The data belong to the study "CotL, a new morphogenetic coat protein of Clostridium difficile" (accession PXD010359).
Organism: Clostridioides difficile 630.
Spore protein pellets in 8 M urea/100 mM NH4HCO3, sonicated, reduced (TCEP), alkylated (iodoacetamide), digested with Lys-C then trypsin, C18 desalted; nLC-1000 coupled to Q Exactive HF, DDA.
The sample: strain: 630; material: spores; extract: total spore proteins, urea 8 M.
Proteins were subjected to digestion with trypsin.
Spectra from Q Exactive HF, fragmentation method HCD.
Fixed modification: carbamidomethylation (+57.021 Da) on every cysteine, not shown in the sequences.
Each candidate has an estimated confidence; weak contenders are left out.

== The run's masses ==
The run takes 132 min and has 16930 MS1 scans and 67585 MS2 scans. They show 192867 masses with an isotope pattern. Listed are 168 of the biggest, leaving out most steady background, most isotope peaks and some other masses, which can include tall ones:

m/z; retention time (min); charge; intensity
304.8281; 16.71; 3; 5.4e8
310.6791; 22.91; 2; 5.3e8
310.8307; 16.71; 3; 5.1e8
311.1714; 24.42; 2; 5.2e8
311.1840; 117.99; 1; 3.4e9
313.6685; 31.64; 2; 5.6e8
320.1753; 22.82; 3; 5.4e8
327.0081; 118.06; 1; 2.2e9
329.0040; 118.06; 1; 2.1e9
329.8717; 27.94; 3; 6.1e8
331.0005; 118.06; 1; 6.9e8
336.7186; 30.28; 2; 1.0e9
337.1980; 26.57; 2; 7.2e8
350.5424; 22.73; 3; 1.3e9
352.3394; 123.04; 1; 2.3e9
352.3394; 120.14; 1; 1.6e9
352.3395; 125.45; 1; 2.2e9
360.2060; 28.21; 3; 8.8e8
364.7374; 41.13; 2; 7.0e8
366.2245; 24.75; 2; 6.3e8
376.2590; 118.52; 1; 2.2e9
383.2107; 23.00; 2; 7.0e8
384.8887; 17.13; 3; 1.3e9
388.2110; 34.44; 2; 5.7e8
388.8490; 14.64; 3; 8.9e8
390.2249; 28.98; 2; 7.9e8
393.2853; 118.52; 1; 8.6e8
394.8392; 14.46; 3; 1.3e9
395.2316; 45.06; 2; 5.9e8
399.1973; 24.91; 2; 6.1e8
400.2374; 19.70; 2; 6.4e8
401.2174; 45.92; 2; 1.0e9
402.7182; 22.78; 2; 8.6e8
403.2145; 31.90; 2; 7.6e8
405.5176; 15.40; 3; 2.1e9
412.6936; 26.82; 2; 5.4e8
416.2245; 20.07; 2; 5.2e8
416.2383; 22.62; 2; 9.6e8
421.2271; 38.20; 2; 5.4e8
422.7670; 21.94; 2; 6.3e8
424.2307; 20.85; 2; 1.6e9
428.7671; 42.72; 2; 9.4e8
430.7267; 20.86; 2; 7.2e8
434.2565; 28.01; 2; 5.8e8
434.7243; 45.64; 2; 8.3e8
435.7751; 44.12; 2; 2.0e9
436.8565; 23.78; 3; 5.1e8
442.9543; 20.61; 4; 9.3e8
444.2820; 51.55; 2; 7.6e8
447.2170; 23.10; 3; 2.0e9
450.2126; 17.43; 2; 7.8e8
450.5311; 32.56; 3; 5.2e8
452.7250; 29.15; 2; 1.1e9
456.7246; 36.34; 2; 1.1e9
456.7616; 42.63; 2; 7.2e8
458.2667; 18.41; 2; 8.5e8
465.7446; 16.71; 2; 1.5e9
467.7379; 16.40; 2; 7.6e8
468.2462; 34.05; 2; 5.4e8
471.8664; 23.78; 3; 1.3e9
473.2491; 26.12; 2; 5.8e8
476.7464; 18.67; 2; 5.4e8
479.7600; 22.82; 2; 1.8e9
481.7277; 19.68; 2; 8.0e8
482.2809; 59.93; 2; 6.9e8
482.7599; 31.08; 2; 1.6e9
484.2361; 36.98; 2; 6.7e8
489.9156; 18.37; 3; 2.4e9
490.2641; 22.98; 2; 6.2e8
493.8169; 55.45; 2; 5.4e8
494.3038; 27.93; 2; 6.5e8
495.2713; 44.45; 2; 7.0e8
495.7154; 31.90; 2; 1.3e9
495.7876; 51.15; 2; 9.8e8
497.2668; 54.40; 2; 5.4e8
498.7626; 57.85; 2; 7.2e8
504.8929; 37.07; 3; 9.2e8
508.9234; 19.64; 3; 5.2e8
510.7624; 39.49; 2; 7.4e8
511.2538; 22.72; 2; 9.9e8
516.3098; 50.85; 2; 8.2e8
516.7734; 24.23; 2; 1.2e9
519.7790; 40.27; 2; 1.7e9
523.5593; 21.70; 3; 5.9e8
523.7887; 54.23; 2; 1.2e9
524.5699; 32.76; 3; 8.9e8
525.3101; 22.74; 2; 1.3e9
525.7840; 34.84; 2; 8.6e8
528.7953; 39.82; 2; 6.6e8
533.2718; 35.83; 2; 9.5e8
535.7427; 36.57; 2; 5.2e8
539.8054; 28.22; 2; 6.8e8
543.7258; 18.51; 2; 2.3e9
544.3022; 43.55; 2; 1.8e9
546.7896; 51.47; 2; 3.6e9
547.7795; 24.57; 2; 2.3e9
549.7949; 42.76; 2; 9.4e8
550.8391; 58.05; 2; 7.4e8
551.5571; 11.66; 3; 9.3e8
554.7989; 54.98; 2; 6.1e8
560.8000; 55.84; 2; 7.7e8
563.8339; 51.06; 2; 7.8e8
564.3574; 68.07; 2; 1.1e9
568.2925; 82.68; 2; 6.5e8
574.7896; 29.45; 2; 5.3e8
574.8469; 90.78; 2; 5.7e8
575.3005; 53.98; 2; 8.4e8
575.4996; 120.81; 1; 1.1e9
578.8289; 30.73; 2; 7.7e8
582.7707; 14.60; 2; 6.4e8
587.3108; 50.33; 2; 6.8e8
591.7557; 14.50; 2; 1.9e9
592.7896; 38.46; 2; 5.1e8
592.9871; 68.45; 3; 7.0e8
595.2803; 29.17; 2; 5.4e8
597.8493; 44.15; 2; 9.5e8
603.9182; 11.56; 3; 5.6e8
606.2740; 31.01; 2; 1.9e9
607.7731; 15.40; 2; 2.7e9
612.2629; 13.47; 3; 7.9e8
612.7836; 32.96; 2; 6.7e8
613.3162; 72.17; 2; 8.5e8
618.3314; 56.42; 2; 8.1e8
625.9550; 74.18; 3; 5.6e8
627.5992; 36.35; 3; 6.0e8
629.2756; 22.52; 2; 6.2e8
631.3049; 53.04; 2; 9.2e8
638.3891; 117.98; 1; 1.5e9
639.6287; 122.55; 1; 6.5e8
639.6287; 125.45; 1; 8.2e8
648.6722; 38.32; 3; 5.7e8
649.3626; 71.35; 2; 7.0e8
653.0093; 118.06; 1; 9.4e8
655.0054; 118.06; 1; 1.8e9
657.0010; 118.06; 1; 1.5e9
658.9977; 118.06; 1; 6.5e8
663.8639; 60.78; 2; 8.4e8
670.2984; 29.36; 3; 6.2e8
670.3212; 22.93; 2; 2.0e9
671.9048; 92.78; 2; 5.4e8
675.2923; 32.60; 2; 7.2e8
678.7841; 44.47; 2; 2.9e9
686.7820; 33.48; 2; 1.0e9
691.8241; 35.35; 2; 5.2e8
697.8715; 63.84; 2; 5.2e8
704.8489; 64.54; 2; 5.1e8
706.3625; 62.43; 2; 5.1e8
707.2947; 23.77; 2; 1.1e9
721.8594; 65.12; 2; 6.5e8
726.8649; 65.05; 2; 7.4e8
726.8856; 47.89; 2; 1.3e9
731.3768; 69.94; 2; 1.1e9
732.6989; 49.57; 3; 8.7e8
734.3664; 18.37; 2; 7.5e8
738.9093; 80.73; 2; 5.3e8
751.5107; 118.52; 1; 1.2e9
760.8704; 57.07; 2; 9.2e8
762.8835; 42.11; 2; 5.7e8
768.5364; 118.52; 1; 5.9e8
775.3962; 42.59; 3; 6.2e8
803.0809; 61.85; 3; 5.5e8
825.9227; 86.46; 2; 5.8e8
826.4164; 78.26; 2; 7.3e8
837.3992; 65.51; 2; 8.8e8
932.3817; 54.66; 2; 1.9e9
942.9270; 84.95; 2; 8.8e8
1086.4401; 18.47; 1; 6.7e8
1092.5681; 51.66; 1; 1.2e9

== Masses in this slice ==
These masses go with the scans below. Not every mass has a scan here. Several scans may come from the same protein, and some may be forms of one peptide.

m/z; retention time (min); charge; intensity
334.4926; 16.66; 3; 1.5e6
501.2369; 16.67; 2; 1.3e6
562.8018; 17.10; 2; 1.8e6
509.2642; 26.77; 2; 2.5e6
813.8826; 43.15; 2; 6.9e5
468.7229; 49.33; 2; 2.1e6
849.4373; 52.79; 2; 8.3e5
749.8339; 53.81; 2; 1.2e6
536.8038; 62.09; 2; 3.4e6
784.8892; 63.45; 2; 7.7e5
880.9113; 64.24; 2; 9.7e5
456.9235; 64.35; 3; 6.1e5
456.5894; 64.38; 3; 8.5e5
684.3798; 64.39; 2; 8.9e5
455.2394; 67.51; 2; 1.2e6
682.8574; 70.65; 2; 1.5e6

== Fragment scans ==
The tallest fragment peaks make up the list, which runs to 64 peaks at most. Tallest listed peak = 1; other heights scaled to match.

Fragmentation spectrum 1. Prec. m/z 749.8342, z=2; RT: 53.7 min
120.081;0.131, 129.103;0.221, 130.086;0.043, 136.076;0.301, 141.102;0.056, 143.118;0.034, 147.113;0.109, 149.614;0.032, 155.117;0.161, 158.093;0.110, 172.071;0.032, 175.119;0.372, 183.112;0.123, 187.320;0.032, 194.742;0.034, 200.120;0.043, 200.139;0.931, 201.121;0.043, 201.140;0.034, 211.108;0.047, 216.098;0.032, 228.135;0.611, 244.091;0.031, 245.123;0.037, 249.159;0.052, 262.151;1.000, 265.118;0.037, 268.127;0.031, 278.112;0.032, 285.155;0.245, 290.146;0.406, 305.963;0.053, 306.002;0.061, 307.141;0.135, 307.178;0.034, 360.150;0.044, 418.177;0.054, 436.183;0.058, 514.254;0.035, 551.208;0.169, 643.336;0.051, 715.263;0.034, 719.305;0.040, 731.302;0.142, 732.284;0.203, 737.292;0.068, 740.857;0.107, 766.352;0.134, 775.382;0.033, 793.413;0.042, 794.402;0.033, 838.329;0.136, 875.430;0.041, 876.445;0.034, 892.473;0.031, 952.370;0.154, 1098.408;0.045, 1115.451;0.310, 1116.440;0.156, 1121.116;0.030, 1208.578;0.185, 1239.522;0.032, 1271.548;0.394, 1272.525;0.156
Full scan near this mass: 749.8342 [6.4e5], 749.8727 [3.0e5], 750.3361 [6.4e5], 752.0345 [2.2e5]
Call: NIGVYNTWDECK (firm)
Source protein: Ribonuclease H (CD630_14320, Q18BV0)
Marked peaks: {"a2": 200.139, "b2": 228.135, "y10": 1271.548, "y8": 1115.451, "imm Y": 136.076, "b3": 285.155, "y1-H2O": 129.103, "y4": 551.208, "y7": 952.370, "y6": 838.329, "y2": 307.141, "y1": 147.113, "y5": 737.292, "y3": 436.183, "y3-H2O": 418.177, "b2-NH3": 211.108, "y8-NH3": 1098.408, "y1-NH3": 130.086, "a2 13C": 201.140, "int(NT)": 216.098, "int(YN)": 278.112, "b3-NH3": 268.127}

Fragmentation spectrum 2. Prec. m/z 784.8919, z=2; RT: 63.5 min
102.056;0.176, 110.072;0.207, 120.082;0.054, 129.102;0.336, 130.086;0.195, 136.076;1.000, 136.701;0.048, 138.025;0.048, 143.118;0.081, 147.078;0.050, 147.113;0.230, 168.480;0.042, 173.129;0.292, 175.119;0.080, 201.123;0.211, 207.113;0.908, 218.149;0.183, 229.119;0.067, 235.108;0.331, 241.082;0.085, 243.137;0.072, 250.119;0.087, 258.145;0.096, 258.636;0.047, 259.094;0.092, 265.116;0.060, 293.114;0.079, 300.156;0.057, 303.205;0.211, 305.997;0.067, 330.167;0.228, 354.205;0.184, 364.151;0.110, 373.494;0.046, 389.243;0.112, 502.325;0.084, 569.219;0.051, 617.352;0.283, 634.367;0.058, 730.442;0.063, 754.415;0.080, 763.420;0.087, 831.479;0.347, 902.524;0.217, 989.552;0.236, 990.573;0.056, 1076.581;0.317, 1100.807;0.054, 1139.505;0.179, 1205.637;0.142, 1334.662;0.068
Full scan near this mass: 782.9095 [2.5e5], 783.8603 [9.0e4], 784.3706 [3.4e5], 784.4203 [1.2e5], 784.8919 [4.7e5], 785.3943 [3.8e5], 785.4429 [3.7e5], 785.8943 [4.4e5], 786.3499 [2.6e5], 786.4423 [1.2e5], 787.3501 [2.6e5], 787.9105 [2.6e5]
Call: AYEESSATIDILEK (firm)
Source protein: Stage II sporulation protein (spoIIE, Q180Y8)
Marked peaks: {"imm Y": 136.076, "a2": 207.113, "y7": 831.479, "y1-H2O": 129.102, "b2": 235.108, "y10": 1076.581, "y5": 617.352, "y9": 989.552, "y1": 147.113, "int(TID)": 330.167, "y8": 902.524, "int(ID-CO)": 201.123, "y1-NH3": 130.086, "imm E": 102.056, "y11": 1205.637, "y3": 389.243, "b3": 364.151, "y2-H2O": 258.145, "int(EE)": 259.094, "int(EE-H2O)": 241.082, "y4": 502.325, "int(YE)": 293.114, "int(LE)": 243.137, "y12": 1334.662, "int(ID)": 229.119, "y6": 730.442}

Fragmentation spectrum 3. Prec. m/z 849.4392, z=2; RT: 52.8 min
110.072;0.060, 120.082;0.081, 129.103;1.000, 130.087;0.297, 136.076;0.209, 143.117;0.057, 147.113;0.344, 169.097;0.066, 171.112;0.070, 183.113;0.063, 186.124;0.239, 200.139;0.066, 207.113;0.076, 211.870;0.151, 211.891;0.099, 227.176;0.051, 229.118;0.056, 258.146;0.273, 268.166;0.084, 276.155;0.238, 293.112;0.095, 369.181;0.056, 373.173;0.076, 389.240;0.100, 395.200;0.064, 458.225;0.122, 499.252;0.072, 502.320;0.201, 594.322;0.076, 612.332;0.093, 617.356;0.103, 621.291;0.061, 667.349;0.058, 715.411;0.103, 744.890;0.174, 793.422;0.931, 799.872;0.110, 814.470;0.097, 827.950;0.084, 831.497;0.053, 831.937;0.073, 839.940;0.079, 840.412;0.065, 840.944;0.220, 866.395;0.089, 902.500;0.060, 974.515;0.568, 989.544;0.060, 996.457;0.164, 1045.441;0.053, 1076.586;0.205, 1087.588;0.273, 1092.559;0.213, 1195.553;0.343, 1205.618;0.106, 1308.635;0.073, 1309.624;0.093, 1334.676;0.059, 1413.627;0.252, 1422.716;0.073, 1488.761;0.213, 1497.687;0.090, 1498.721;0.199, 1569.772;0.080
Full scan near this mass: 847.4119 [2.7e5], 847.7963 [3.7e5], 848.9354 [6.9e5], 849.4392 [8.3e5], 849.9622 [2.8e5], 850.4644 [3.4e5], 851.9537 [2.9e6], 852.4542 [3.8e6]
Call: KAYEESSATIDILEK at M+1 (firm)
Source protein: Stage II sporulation protein (spoIIE, Q180Y8)
Marked peaks: {"y1-H2O": 129.103, "y1": 147.113, "b11": 1195.553, "y1-NH3": 130.087, "y2-H2O": 258.146, "y2": 276.155, "imm Y": 136.076, "y10": 1076.586, "y4": 502.320, "y11": 1205.618, "y5": 617.356, "y3": 389.240, "y7-NH3": 814.470, "b8": 866.395, "parent-H2O++": 839.940, "y11-H2O++": 594.322, "b12": 1308.635, "b2": 200.139, "parent-NH3++": 840.412, "b2-NH3": 183.113, "b5": 621.291, "y9": 989.544, "y12": 1334.676, "y7": 831.497}

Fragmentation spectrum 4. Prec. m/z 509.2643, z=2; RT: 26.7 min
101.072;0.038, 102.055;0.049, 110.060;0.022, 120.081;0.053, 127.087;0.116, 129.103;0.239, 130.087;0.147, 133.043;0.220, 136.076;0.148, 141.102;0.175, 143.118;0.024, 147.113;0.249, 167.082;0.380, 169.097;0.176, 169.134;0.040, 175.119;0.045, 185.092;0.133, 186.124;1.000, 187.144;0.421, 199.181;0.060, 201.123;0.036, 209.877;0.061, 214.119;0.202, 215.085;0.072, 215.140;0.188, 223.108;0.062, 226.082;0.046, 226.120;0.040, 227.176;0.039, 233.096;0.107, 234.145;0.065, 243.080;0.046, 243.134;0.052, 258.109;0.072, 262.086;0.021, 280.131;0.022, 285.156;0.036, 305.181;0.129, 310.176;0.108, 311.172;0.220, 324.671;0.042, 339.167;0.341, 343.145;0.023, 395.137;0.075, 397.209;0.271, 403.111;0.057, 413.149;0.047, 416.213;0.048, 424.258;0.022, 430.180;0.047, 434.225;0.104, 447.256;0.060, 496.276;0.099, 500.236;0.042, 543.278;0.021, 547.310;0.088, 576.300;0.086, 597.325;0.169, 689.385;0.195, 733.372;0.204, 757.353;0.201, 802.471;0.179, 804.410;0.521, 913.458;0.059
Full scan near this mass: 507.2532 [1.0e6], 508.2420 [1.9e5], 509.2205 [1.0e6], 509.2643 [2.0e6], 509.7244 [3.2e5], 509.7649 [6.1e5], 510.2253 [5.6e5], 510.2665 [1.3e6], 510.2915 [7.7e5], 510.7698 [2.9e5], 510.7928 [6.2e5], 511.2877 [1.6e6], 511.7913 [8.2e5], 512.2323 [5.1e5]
Call: NVAGEIEASK (firm)
Source protein: Ribonuclease H (CD630_14320, Q18BV0)
Marked peaks: {"a2": 186.124, "y8": 804.410, "y1": 147.113, "y1-H2O": 129.103, "y7": 733.372, "b2": 214.119, "y1-NH3": 130.087, "y3": 305.181, "y4": 434.225, "y5": 547.310, "int(AGE)": 258.109, "y2": 234.145, "imm E": 102.055, "y4-H2O": 416.213, "b3": 285.156}

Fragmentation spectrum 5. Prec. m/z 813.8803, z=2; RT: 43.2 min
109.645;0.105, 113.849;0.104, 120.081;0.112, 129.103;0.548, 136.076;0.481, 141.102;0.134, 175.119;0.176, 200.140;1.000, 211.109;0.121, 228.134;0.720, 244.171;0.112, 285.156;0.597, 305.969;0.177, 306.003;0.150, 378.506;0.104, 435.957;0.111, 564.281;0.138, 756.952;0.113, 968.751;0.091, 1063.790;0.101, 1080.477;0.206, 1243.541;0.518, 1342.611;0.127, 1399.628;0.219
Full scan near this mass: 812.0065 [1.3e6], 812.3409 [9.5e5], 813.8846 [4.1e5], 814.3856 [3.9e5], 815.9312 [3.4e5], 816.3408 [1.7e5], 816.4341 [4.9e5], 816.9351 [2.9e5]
Relative to scan 1, the neutral mass is about 128.09 Da heavier. Recurring here: that scan's b2 and b3. Moved by the same mass: scan 1's y3 to 564.281 (y4 here), y7 to 1080.477 (y8 here), y8 to 1243.541 (y9 here), y10 to 1399.628 (y11 here).
Call: NIGVYNTWDECKK (good)
Source protein: Ribonuclease H (CD630_14320, Q18BV0)
Marked peaks: {"a2": 200.140, "b2": 228.134, "b3": 285.156, "y1-H2O": 129.103, "y9": 1243.541, "imm Y": 136.076, "y11": 1399.628, "y8": 1080.477, "y4": 564.281, "y10": 1342.611, "b2-NH3": 211.109}

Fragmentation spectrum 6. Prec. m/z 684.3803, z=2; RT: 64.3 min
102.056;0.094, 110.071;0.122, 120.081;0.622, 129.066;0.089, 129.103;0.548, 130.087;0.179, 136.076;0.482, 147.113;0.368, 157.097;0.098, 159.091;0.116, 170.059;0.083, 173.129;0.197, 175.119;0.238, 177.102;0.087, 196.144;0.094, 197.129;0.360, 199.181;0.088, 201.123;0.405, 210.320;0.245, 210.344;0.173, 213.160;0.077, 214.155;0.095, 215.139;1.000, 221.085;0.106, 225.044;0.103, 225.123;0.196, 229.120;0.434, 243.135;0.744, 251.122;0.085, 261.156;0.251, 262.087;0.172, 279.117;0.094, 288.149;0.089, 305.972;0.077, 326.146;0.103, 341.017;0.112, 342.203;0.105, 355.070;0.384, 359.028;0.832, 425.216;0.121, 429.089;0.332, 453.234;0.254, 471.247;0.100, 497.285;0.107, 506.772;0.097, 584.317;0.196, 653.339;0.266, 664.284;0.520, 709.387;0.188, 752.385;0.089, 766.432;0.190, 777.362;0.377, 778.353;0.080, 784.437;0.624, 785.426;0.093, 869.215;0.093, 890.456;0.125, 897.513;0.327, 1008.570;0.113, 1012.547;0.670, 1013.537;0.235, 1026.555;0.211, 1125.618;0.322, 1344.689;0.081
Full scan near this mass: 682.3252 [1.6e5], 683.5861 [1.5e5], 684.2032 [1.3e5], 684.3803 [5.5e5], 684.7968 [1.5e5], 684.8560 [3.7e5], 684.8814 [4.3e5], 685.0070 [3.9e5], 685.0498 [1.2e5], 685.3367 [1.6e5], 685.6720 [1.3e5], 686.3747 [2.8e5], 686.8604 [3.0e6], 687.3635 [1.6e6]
Call: ELIDLVTSHVNK (firm)
Source protein: Dihydrodipicolinate synthase 1 (dapA1, Q184J1)
Marked peaks: {"a2": 215.139, "b2": 243.135, "y9": 1012.547, "b7": 784.437, "y1-H2O": 129.103, "y1": 147.113, "y8": 897.513, "y10": 1125.618, "b4-H2O": 453.234, "y2": 261.156, "b2-H2O": 225.123, "y5": 584.317, "b7-H2O": 766.432, "y1-NH3": 130.087, "imm H": 110.071, "int(VTSH)": 425.216, "y4": 497.285, "int(LID)": 342.203, "int(TSH)": 326.146, "b4": 471.247, "y9++": 506.772, "a1": 102.056}

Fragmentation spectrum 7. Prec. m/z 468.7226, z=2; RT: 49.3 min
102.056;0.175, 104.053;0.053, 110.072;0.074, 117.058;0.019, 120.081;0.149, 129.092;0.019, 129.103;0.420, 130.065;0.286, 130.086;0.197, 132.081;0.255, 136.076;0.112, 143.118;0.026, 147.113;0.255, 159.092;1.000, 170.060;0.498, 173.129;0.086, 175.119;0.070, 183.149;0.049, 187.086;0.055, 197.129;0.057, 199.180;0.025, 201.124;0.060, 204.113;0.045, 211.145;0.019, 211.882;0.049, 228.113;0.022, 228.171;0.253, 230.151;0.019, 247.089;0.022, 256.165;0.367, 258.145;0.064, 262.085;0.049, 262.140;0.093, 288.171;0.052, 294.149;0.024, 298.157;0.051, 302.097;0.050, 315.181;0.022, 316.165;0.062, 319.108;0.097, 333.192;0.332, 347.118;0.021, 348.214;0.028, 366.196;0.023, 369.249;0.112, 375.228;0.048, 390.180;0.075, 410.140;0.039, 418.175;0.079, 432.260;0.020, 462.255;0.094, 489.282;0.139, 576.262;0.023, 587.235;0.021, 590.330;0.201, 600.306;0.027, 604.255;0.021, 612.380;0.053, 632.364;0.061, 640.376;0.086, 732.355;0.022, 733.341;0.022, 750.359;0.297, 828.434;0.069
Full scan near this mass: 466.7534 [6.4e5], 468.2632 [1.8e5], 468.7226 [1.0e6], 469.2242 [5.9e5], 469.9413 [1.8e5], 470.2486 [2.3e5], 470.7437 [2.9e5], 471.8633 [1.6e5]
Call: WCTGVWK (firm)
Source protein: Ribonuclease H (CD630_14320, Q18BV0)
Marked peaks: {"imm W": 159.092, "y1-H2O": 129.103, "y2": 333.192, "y6": 750.359, "y1": 147.113, "y5": 590.330, "y1-NH3": 130.086, "y4": 489.282, "int(CTG)": 319.108, "int(CTGV)": 418.175, "int(TGV)": 258.145, "y2-NH3": 316.165, "a5": 576.262, "y6-H2O": 732.355, "y6-NH3": 733.341, "y2-H2O": 315.181, "b5": 604.255, "b2": 347.118, "y3": 432.260}

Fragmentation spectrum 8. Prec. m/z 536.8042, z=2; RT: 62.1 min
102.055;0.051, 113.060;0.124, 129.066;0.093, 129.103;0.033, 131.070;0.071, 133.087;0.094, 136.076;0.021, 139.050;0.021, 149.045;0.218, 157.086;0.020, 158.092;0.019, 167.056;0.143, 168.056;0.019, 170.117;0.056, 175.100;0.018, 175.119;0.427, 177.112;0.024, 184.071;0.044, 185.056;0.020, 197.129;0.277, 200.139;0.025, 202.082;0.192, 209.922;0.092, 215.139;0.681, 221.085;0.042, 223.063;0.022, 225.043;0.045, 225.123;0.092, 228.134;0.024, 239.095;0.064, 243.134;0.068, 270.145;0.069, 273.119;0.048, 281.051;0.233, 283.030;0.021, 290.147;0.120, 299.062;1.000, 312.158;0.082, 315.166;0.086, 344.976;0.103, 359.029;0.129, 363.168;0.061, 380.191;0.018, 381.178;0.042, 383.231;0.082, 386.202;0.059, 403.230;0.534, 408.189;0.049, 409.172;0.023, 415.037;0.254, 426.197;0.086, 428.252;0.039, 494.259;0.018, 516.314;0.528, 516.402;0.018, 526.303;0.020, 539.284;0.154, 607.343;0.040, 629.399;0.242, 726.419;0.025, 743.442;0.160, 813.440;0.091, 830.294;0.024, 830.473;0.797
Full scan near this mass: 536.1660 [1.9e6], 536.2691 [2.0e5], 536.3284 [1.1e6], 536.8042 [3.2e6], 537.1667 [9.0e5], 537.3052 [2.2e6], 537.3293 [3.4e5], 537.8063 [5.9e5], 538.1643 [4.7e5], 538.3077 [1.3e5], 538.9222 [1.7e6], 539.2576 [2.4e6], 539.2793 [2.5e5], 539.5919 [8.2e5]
Call: EISNLILDR (firm)
Source protein: Stage II sporulation protein (spoIIE, Q180Y8)
Marked peaks: {"y7": 830.473, "a2": 215.139, "y3": 403.230, "y4": 516.314, "y1": 175.119, "y5": 629.399, "int(SN)": 202.082, "y6": 743.442, "b5-H2O": 539.284, "y2": 290.147, "b2-H2O": 225.123, "y7-NH3": 813.440, "b4-H2O": 426.197, "int(ISN)": 315.166, "b3-H2O": 312.158, "b2": 243.134, "y3-NH3": 386.202, "a1": 102.055, "y2-NH3": 273.119, "int(SN-H2O)": 184.071, "int(ISNL)": 428.252, "y6-NH3": 726.419, "int(NL-CO)": 200.139, "int(NL)": 228.134, "y1-NH3": 158.092}

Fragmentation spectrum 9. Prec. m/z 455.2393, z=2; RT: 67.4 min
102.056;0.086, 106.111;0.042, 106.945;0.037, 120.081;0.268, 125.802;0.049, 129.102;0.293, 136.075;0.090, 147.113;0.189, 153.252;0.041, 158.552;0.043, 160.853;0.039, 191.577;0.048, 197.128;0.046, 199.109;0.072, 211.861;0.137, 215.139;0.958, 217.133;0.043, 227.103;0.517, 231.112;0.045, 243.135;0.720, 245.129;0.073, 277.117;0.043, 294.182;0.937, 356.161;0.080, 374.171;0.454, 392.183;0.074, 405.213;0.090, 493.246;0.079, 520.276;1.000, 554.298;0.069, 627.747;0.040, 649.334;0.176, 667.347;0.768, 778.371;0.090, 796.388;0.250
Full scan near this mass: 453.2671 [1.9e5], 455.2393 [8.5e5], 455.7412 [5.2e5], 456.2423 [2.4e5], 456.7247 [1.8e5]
Call: IEFPEFK (firm)
Source protein: Dihydrodipicolinate synthase 1 (dapA1, Q184J1)
Marked peaks: {"y4": 520.276, "a2": 215.139, "y2": 294.182, "y5": 667.347, "b2": 243.135, "int(PE)": 227.103, "int(EFP)": 374.171, "y1-H2O": 129.102, "imm F": 120.081, "y6": 796.388, "y1": 147.113, "y5-H2O": 649.334, "y3-H2O": 405.213, "y6-H2O": 778.371, "imm E": 102.056, "int(EFP-H2O)": 356.161, "int(FP)": 245.129, "int(PE-CO)": 199.109, "int(EF)": 277.117, "int(FP-CO)": 217.133}

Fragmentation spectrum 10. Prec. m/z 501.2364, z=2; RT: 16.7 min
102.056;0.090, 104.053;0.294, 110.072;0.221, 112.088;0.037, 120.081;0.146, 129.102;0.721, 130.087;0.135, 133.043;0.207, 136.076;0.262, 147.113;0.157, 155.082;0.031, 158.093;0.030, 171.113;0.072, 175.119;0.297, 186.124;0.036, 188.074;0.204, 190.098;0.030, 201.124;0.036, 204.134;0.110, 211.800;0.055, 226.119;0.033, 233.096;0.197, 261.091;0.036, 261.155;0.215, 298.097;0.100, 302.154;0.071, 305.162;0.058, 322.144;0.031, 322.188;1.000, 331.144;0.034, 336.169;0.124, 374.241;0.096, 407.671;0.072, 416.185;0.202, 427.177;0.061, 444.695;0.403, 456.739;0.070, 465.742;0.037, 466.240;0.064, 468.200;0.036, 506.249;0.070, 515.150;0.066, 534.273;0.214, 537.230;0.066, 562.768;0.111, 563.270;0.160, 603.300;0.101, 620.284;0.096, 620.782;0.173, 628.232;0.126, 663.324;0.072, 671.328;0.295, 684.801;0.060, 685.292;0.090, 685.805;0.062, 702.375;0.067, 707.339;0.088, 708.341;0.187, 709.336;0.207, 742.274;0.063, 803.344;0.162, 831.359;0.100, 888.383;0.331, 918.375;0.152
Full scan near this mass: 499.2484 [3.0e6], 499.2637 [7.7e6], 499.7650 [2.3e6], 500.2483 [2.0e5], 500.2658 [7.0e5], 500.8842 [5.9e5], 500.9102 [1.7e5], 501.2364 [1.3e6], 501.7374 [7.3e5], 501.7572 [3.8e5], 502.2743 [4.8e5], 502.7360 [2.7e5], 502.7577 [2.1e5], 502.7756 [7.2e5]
Call: IGCHCLGGK (firm)
Source protein: Stage II sporulation protein (spoIIE, Q180Y8)
Marked peaks: {"y1-H2O": 129.102, "y8++": 444.695, "y8": 888.383, "y6": 671.328, "imm H": 110.072, "y3": 261.155, "y5": 534.273, "imm C(cam)": 133.043, "y7++": 416.185, "y1": 147.113, "y1-NH3": 130.087, "b5": 628.232, "y6++": 336.169, "y2": 204.134, "y7": 831.359, "y4": 374.241, "b2": 171.113, "y7-NH3++": 407.671, "int(GCHC)": 515.150, "y2-H2O": 186.124, "b4": 468.200, "b3": 331.144}

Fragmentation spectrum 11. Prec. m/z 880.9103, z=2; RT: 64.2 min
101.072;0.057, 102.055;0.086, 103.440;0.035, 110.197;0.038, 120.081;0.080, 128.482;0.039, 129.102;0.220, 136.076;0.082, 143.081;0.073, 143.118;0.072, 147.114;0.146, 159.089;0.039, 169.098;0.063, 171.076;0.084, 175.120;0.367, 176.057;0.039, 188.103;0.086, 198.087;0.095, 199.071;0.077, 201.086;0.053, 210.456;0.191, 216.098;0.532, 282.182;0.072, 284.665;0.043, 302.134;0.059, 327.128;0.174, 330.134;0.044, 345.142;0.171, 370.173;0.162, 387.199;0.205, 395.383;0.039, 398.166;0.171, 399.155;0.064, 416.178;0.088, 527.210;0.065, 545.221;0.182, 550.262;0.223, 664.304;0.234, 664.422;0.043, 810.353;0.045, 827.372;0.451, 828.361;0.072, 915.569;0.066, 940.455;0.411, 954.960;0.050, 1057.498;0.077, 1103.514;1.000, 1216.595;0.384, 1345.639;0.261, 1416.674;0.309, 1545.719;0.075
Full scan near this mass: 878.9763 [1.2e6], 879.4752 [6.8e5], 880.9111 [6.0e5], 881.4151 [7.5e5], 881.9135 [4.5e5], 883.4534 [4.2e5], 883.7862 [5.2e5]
Call: NTEAEIYLYNYPDR (firm)
Source protein: Dihydrodipicolinate synthase 1 (dapA1, Q184J1)
Marked peaks: {"y8": 1103.514, "b2": 216.098, "y6": 827.372, "y7": 940.455, "y9": 1216.595, "y1": 175.120, "y11": 1416.674, "y10": 1345.639, "y5": 664.304, "y4": 550.262, "y3": 387.199, "b5": 545.221, "b3-H2O": 327.128, "b4-H2O": 398.166, "b3": 345.142, "y3-NH3": 370.173, "b2-H2O": 198.087, "b4": 416.178, "imm E": 102.055, "a2": 188.103, "imm Y": 136.076, "b2-NH3": 199.071, "y12": 1545.719, "b5-H2O": 527.210, "b4-NH3": 399.155, "int(TEA)": 302.134, "int(EA)": 201.086, "y6-NH3": 810.353}

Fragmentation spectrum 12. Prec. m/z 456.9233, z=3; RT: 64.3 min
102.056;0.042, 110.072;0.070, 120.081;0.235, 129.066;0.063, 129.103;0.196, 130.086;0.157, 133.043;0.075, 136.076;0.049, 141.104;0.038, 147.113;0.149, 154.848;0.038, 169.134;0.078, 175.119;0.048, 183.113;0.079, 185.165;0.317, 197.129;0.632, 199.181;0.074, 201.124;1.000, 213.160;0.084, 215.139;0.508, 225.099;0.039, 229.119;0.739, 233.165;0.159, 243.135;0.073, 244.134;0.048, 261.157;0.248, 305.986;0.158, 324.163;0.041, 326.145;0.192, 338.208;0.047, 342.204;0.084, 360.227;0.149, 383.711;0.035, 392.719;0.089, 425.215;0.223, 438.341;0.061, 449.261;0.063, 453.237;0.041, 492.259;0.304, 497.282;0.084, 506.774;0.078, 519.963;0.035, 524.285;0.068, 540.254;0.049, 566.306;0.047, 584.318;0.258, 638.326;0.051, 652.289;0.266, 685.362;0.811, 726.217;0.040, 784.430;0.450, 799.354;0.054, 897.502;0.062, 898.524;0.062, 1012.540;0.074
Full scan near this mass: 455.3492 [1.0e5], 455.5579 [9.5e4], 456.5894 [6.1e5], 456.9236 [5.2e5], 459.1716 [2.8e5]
Call: ELIDLVTSHVNK at M+1 (firm)
Source protein: Dihydrodipicolinate synthase 1 (dapA1, Q184J1)
Marked peaks: {"y6": 685.362, "a2": 215.139, "b7": 784.430, "b5": 584.318, "y2": 261.157, "int(VTSH)": 425.215, "y1-H2O": 129.103, "int(TSH)": 326.145, "y1-NH3": 130.086, "y1": 147.113, "y3": 360.227, "y7++": 392.719, "int(LID)": 342.204, "y4": 497.282, "y9++": 506.774, "y9": 1012.540, "b2": 243.135, "imm H": 110.072, "y8++": 449.261, "y8": 897.502, "y2-NH3": 244.134, "b3-H2O": 338.208, "y5-H2O": 566.306, "a1": 102.056, "b4-H2O": 453.237, "y7-H2O++": 383.711}

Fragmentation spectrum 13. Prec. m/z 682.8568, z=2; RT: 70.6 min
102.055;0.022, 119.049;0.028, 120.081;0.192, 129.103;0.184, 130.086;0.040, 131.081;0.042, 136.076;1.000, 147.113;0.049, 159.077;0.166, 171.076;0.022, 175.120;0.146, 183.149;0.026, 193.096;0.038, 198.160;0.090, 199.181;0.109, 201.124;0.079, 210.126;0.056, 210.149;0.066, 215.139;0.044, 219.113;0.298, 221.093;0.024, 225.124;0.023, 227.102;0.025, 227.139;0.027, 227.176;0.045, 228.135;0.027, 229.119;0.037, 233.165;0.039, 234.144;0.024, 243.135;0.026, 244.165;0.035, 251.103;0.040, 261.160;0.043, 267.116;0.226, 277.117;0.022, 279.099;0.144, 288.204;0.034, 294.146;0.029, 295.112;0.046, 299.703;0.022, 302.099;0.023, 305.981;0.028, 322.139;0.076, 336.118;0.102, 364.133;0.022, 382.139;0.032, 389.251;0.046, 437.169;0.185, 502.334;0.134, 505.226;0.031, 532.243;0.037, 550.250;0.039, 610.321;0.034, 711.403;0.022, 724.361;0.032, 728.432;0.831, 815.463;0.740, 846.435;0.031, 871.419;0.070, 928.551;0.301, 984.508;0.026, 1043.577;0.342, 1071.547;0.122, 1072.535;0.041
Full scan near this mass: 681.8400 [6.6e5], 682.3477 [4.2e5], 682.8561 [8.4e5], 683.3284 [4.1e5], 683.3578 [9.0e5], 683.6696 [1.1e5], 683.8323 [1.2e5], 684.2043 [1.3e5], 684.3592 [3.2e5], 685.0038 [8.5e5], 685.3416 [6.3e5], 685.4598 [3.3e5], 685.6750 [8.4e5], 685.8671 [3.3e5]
Call: TGYDLSPELTLR (firm)
Source protein: Dihydrodipicolinate synthase 1 (dapA1, Q184J1)
Marked peaks: {"imm Y": 136.076, "y6": 728.432, "y7": 815.463, "y9": 1043.577, "y8": 928.551, "b4": 437.169, "b2": 159.077, "y1": 175.120, "int(YD)": 279.099, "y4": 502.334, "int(GYD)": 336.118, "int(LS)": 201.124, "b3": 322.139, "y3": 389.251, "int(LT)": 215.139, "a2": 131.081, "int(YD-CO)": 251.103, "b5": 550.250, "int(GY-CO)": 193.096, "b5-H2O": 532.243, "int(DL)": 229.119, "y2": 288.204, "a3": 294.146, "int(EL)": 243.135, "int(PE)": 227.102, "int(GY)": 221.093, "int(EL-H2O)": 225.124, "imm E": 102.055, "y6-NH3": 711.403}

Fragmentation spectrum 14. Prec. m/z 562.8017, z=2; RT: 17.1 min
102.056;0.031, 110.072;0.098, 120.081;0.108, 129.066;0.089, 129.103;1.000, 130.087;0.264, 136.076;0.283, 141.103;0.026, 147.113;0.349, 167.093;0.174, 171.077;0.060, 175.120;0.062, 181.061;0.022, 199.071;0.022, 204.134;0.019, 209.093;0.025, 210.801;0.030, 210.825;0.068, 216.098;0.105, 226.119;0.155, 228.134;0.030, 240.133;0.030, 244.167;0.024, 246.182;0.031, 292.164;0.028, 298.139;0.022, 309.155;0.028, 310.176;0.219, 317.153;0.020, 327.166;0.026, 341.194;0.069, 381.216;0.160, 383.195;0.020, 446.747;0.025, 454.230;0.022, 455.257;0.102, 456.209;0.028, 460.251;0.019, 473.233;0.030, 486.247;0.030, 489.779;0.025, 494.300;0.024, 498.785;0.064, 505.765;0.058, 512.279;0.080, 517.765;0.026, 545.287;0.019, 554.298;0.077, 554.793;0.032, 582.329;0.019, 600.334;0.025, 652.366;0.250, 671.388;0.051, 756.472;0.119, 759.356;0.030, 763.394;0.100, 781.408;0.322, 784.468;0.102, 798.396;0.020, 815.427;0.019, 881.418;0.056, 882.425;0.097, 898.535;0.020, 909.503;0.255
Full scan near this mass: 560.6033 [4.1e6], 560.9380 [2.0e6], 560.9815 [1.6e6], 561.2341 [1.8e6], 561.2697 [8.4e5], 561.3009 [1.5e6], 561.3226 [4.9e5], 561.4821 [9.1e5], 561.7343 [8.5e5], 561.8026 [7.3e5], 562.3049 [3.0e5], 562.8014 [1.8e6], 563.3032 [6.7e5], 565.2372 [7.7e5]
Call: TNKEGTIAYK (firm)
Source protein: Ribonuclease H (CD630_14320, Q18BV0)
Marked peaks: {"y1-H2O": 129.103, "y1": 147.113, "y7": 781.408, "imm Y": 136.076, "y1-NH3": 130.087, "y8": 909.503, "y6": 652.366, "y2": 310.176, "y3": 381.216, "b2": 216.098, "y8++": 455.257, "y7-H2O": 763.394, "y9++": 512.279, "imm E": 102.056, "b4": 473.233, "b4-NH3": 456.209, "y2-H2O": 292.164, "b3-NH3": 327.166, "y8-NH3++": 446.747, "y4": 494.300, "b2-NH3": 199.071, "b8-NH3": 798.396, "b8": 815.427}

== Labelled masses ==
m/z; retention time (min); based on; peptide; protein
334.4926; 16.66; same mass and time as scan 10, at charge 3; IGCHCLGGK; spoIIE
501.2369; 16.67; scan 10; IGCHCLGGK; spoIIE
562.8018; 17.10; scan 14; TNKEGTIAYK; Ribonuclease H (Q18BV0)
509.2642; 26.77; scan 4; NVAGEIEASK; Ribonuclease H (Q18BV0)
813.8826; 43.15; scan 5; NIGVYNTWDECKK; Ribonuclease H (Q18BV0)
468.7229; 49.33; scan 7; WCTGVWK; Ribonuclease H (Q18BV0)
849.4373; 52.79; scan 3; KAYEESSATIDILEK at M+1; spoIIE
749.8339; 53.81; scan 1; NIGVYNTWDECK; Ribonuclease H (Q18BV0)
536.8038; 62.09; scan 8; EISNLILDR; spoIIE
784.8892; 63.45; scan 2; AYEESSATIDILEK; spoIIE
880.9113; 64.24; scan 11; NTEAEIYLYNYPDR; dapA1
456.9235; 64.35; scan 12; ELIDLVTSHVNK at M+1; dapA1
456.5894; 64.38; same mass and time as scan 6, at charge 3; ELIDLVTSHVNK; dapA1
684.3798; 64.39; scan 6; ELIDLVTSHVNK; dapA1
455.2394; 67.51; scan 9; IEFPEFK; dapA1
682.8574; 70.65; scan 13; TGYDLSPELTLR; dapA1

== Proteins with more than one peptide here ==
- Scans 1, 4, 5, 7 and 14: 5 peptides of Ribonuclease H (CD630_14320, Q18BV0). These scans cover residues 14-26, 109-118 and 144-160 of its 199 residues.
- Scans 2, 3, 8 and 10: 4 peptides of Stage II sporulation protein (spoIIE, Q180Y8). These scans cover residues 554-562, 617-631 and 759-767 of its 790 residues.
- Scans 6, 9, 11, 12 and 13: 4 peptides of Dihydrodipicolinate synthase 1 (dapA1, Q184J1). These scans cover residues 58-69, 125-150 and 180-186 of its 297 residues.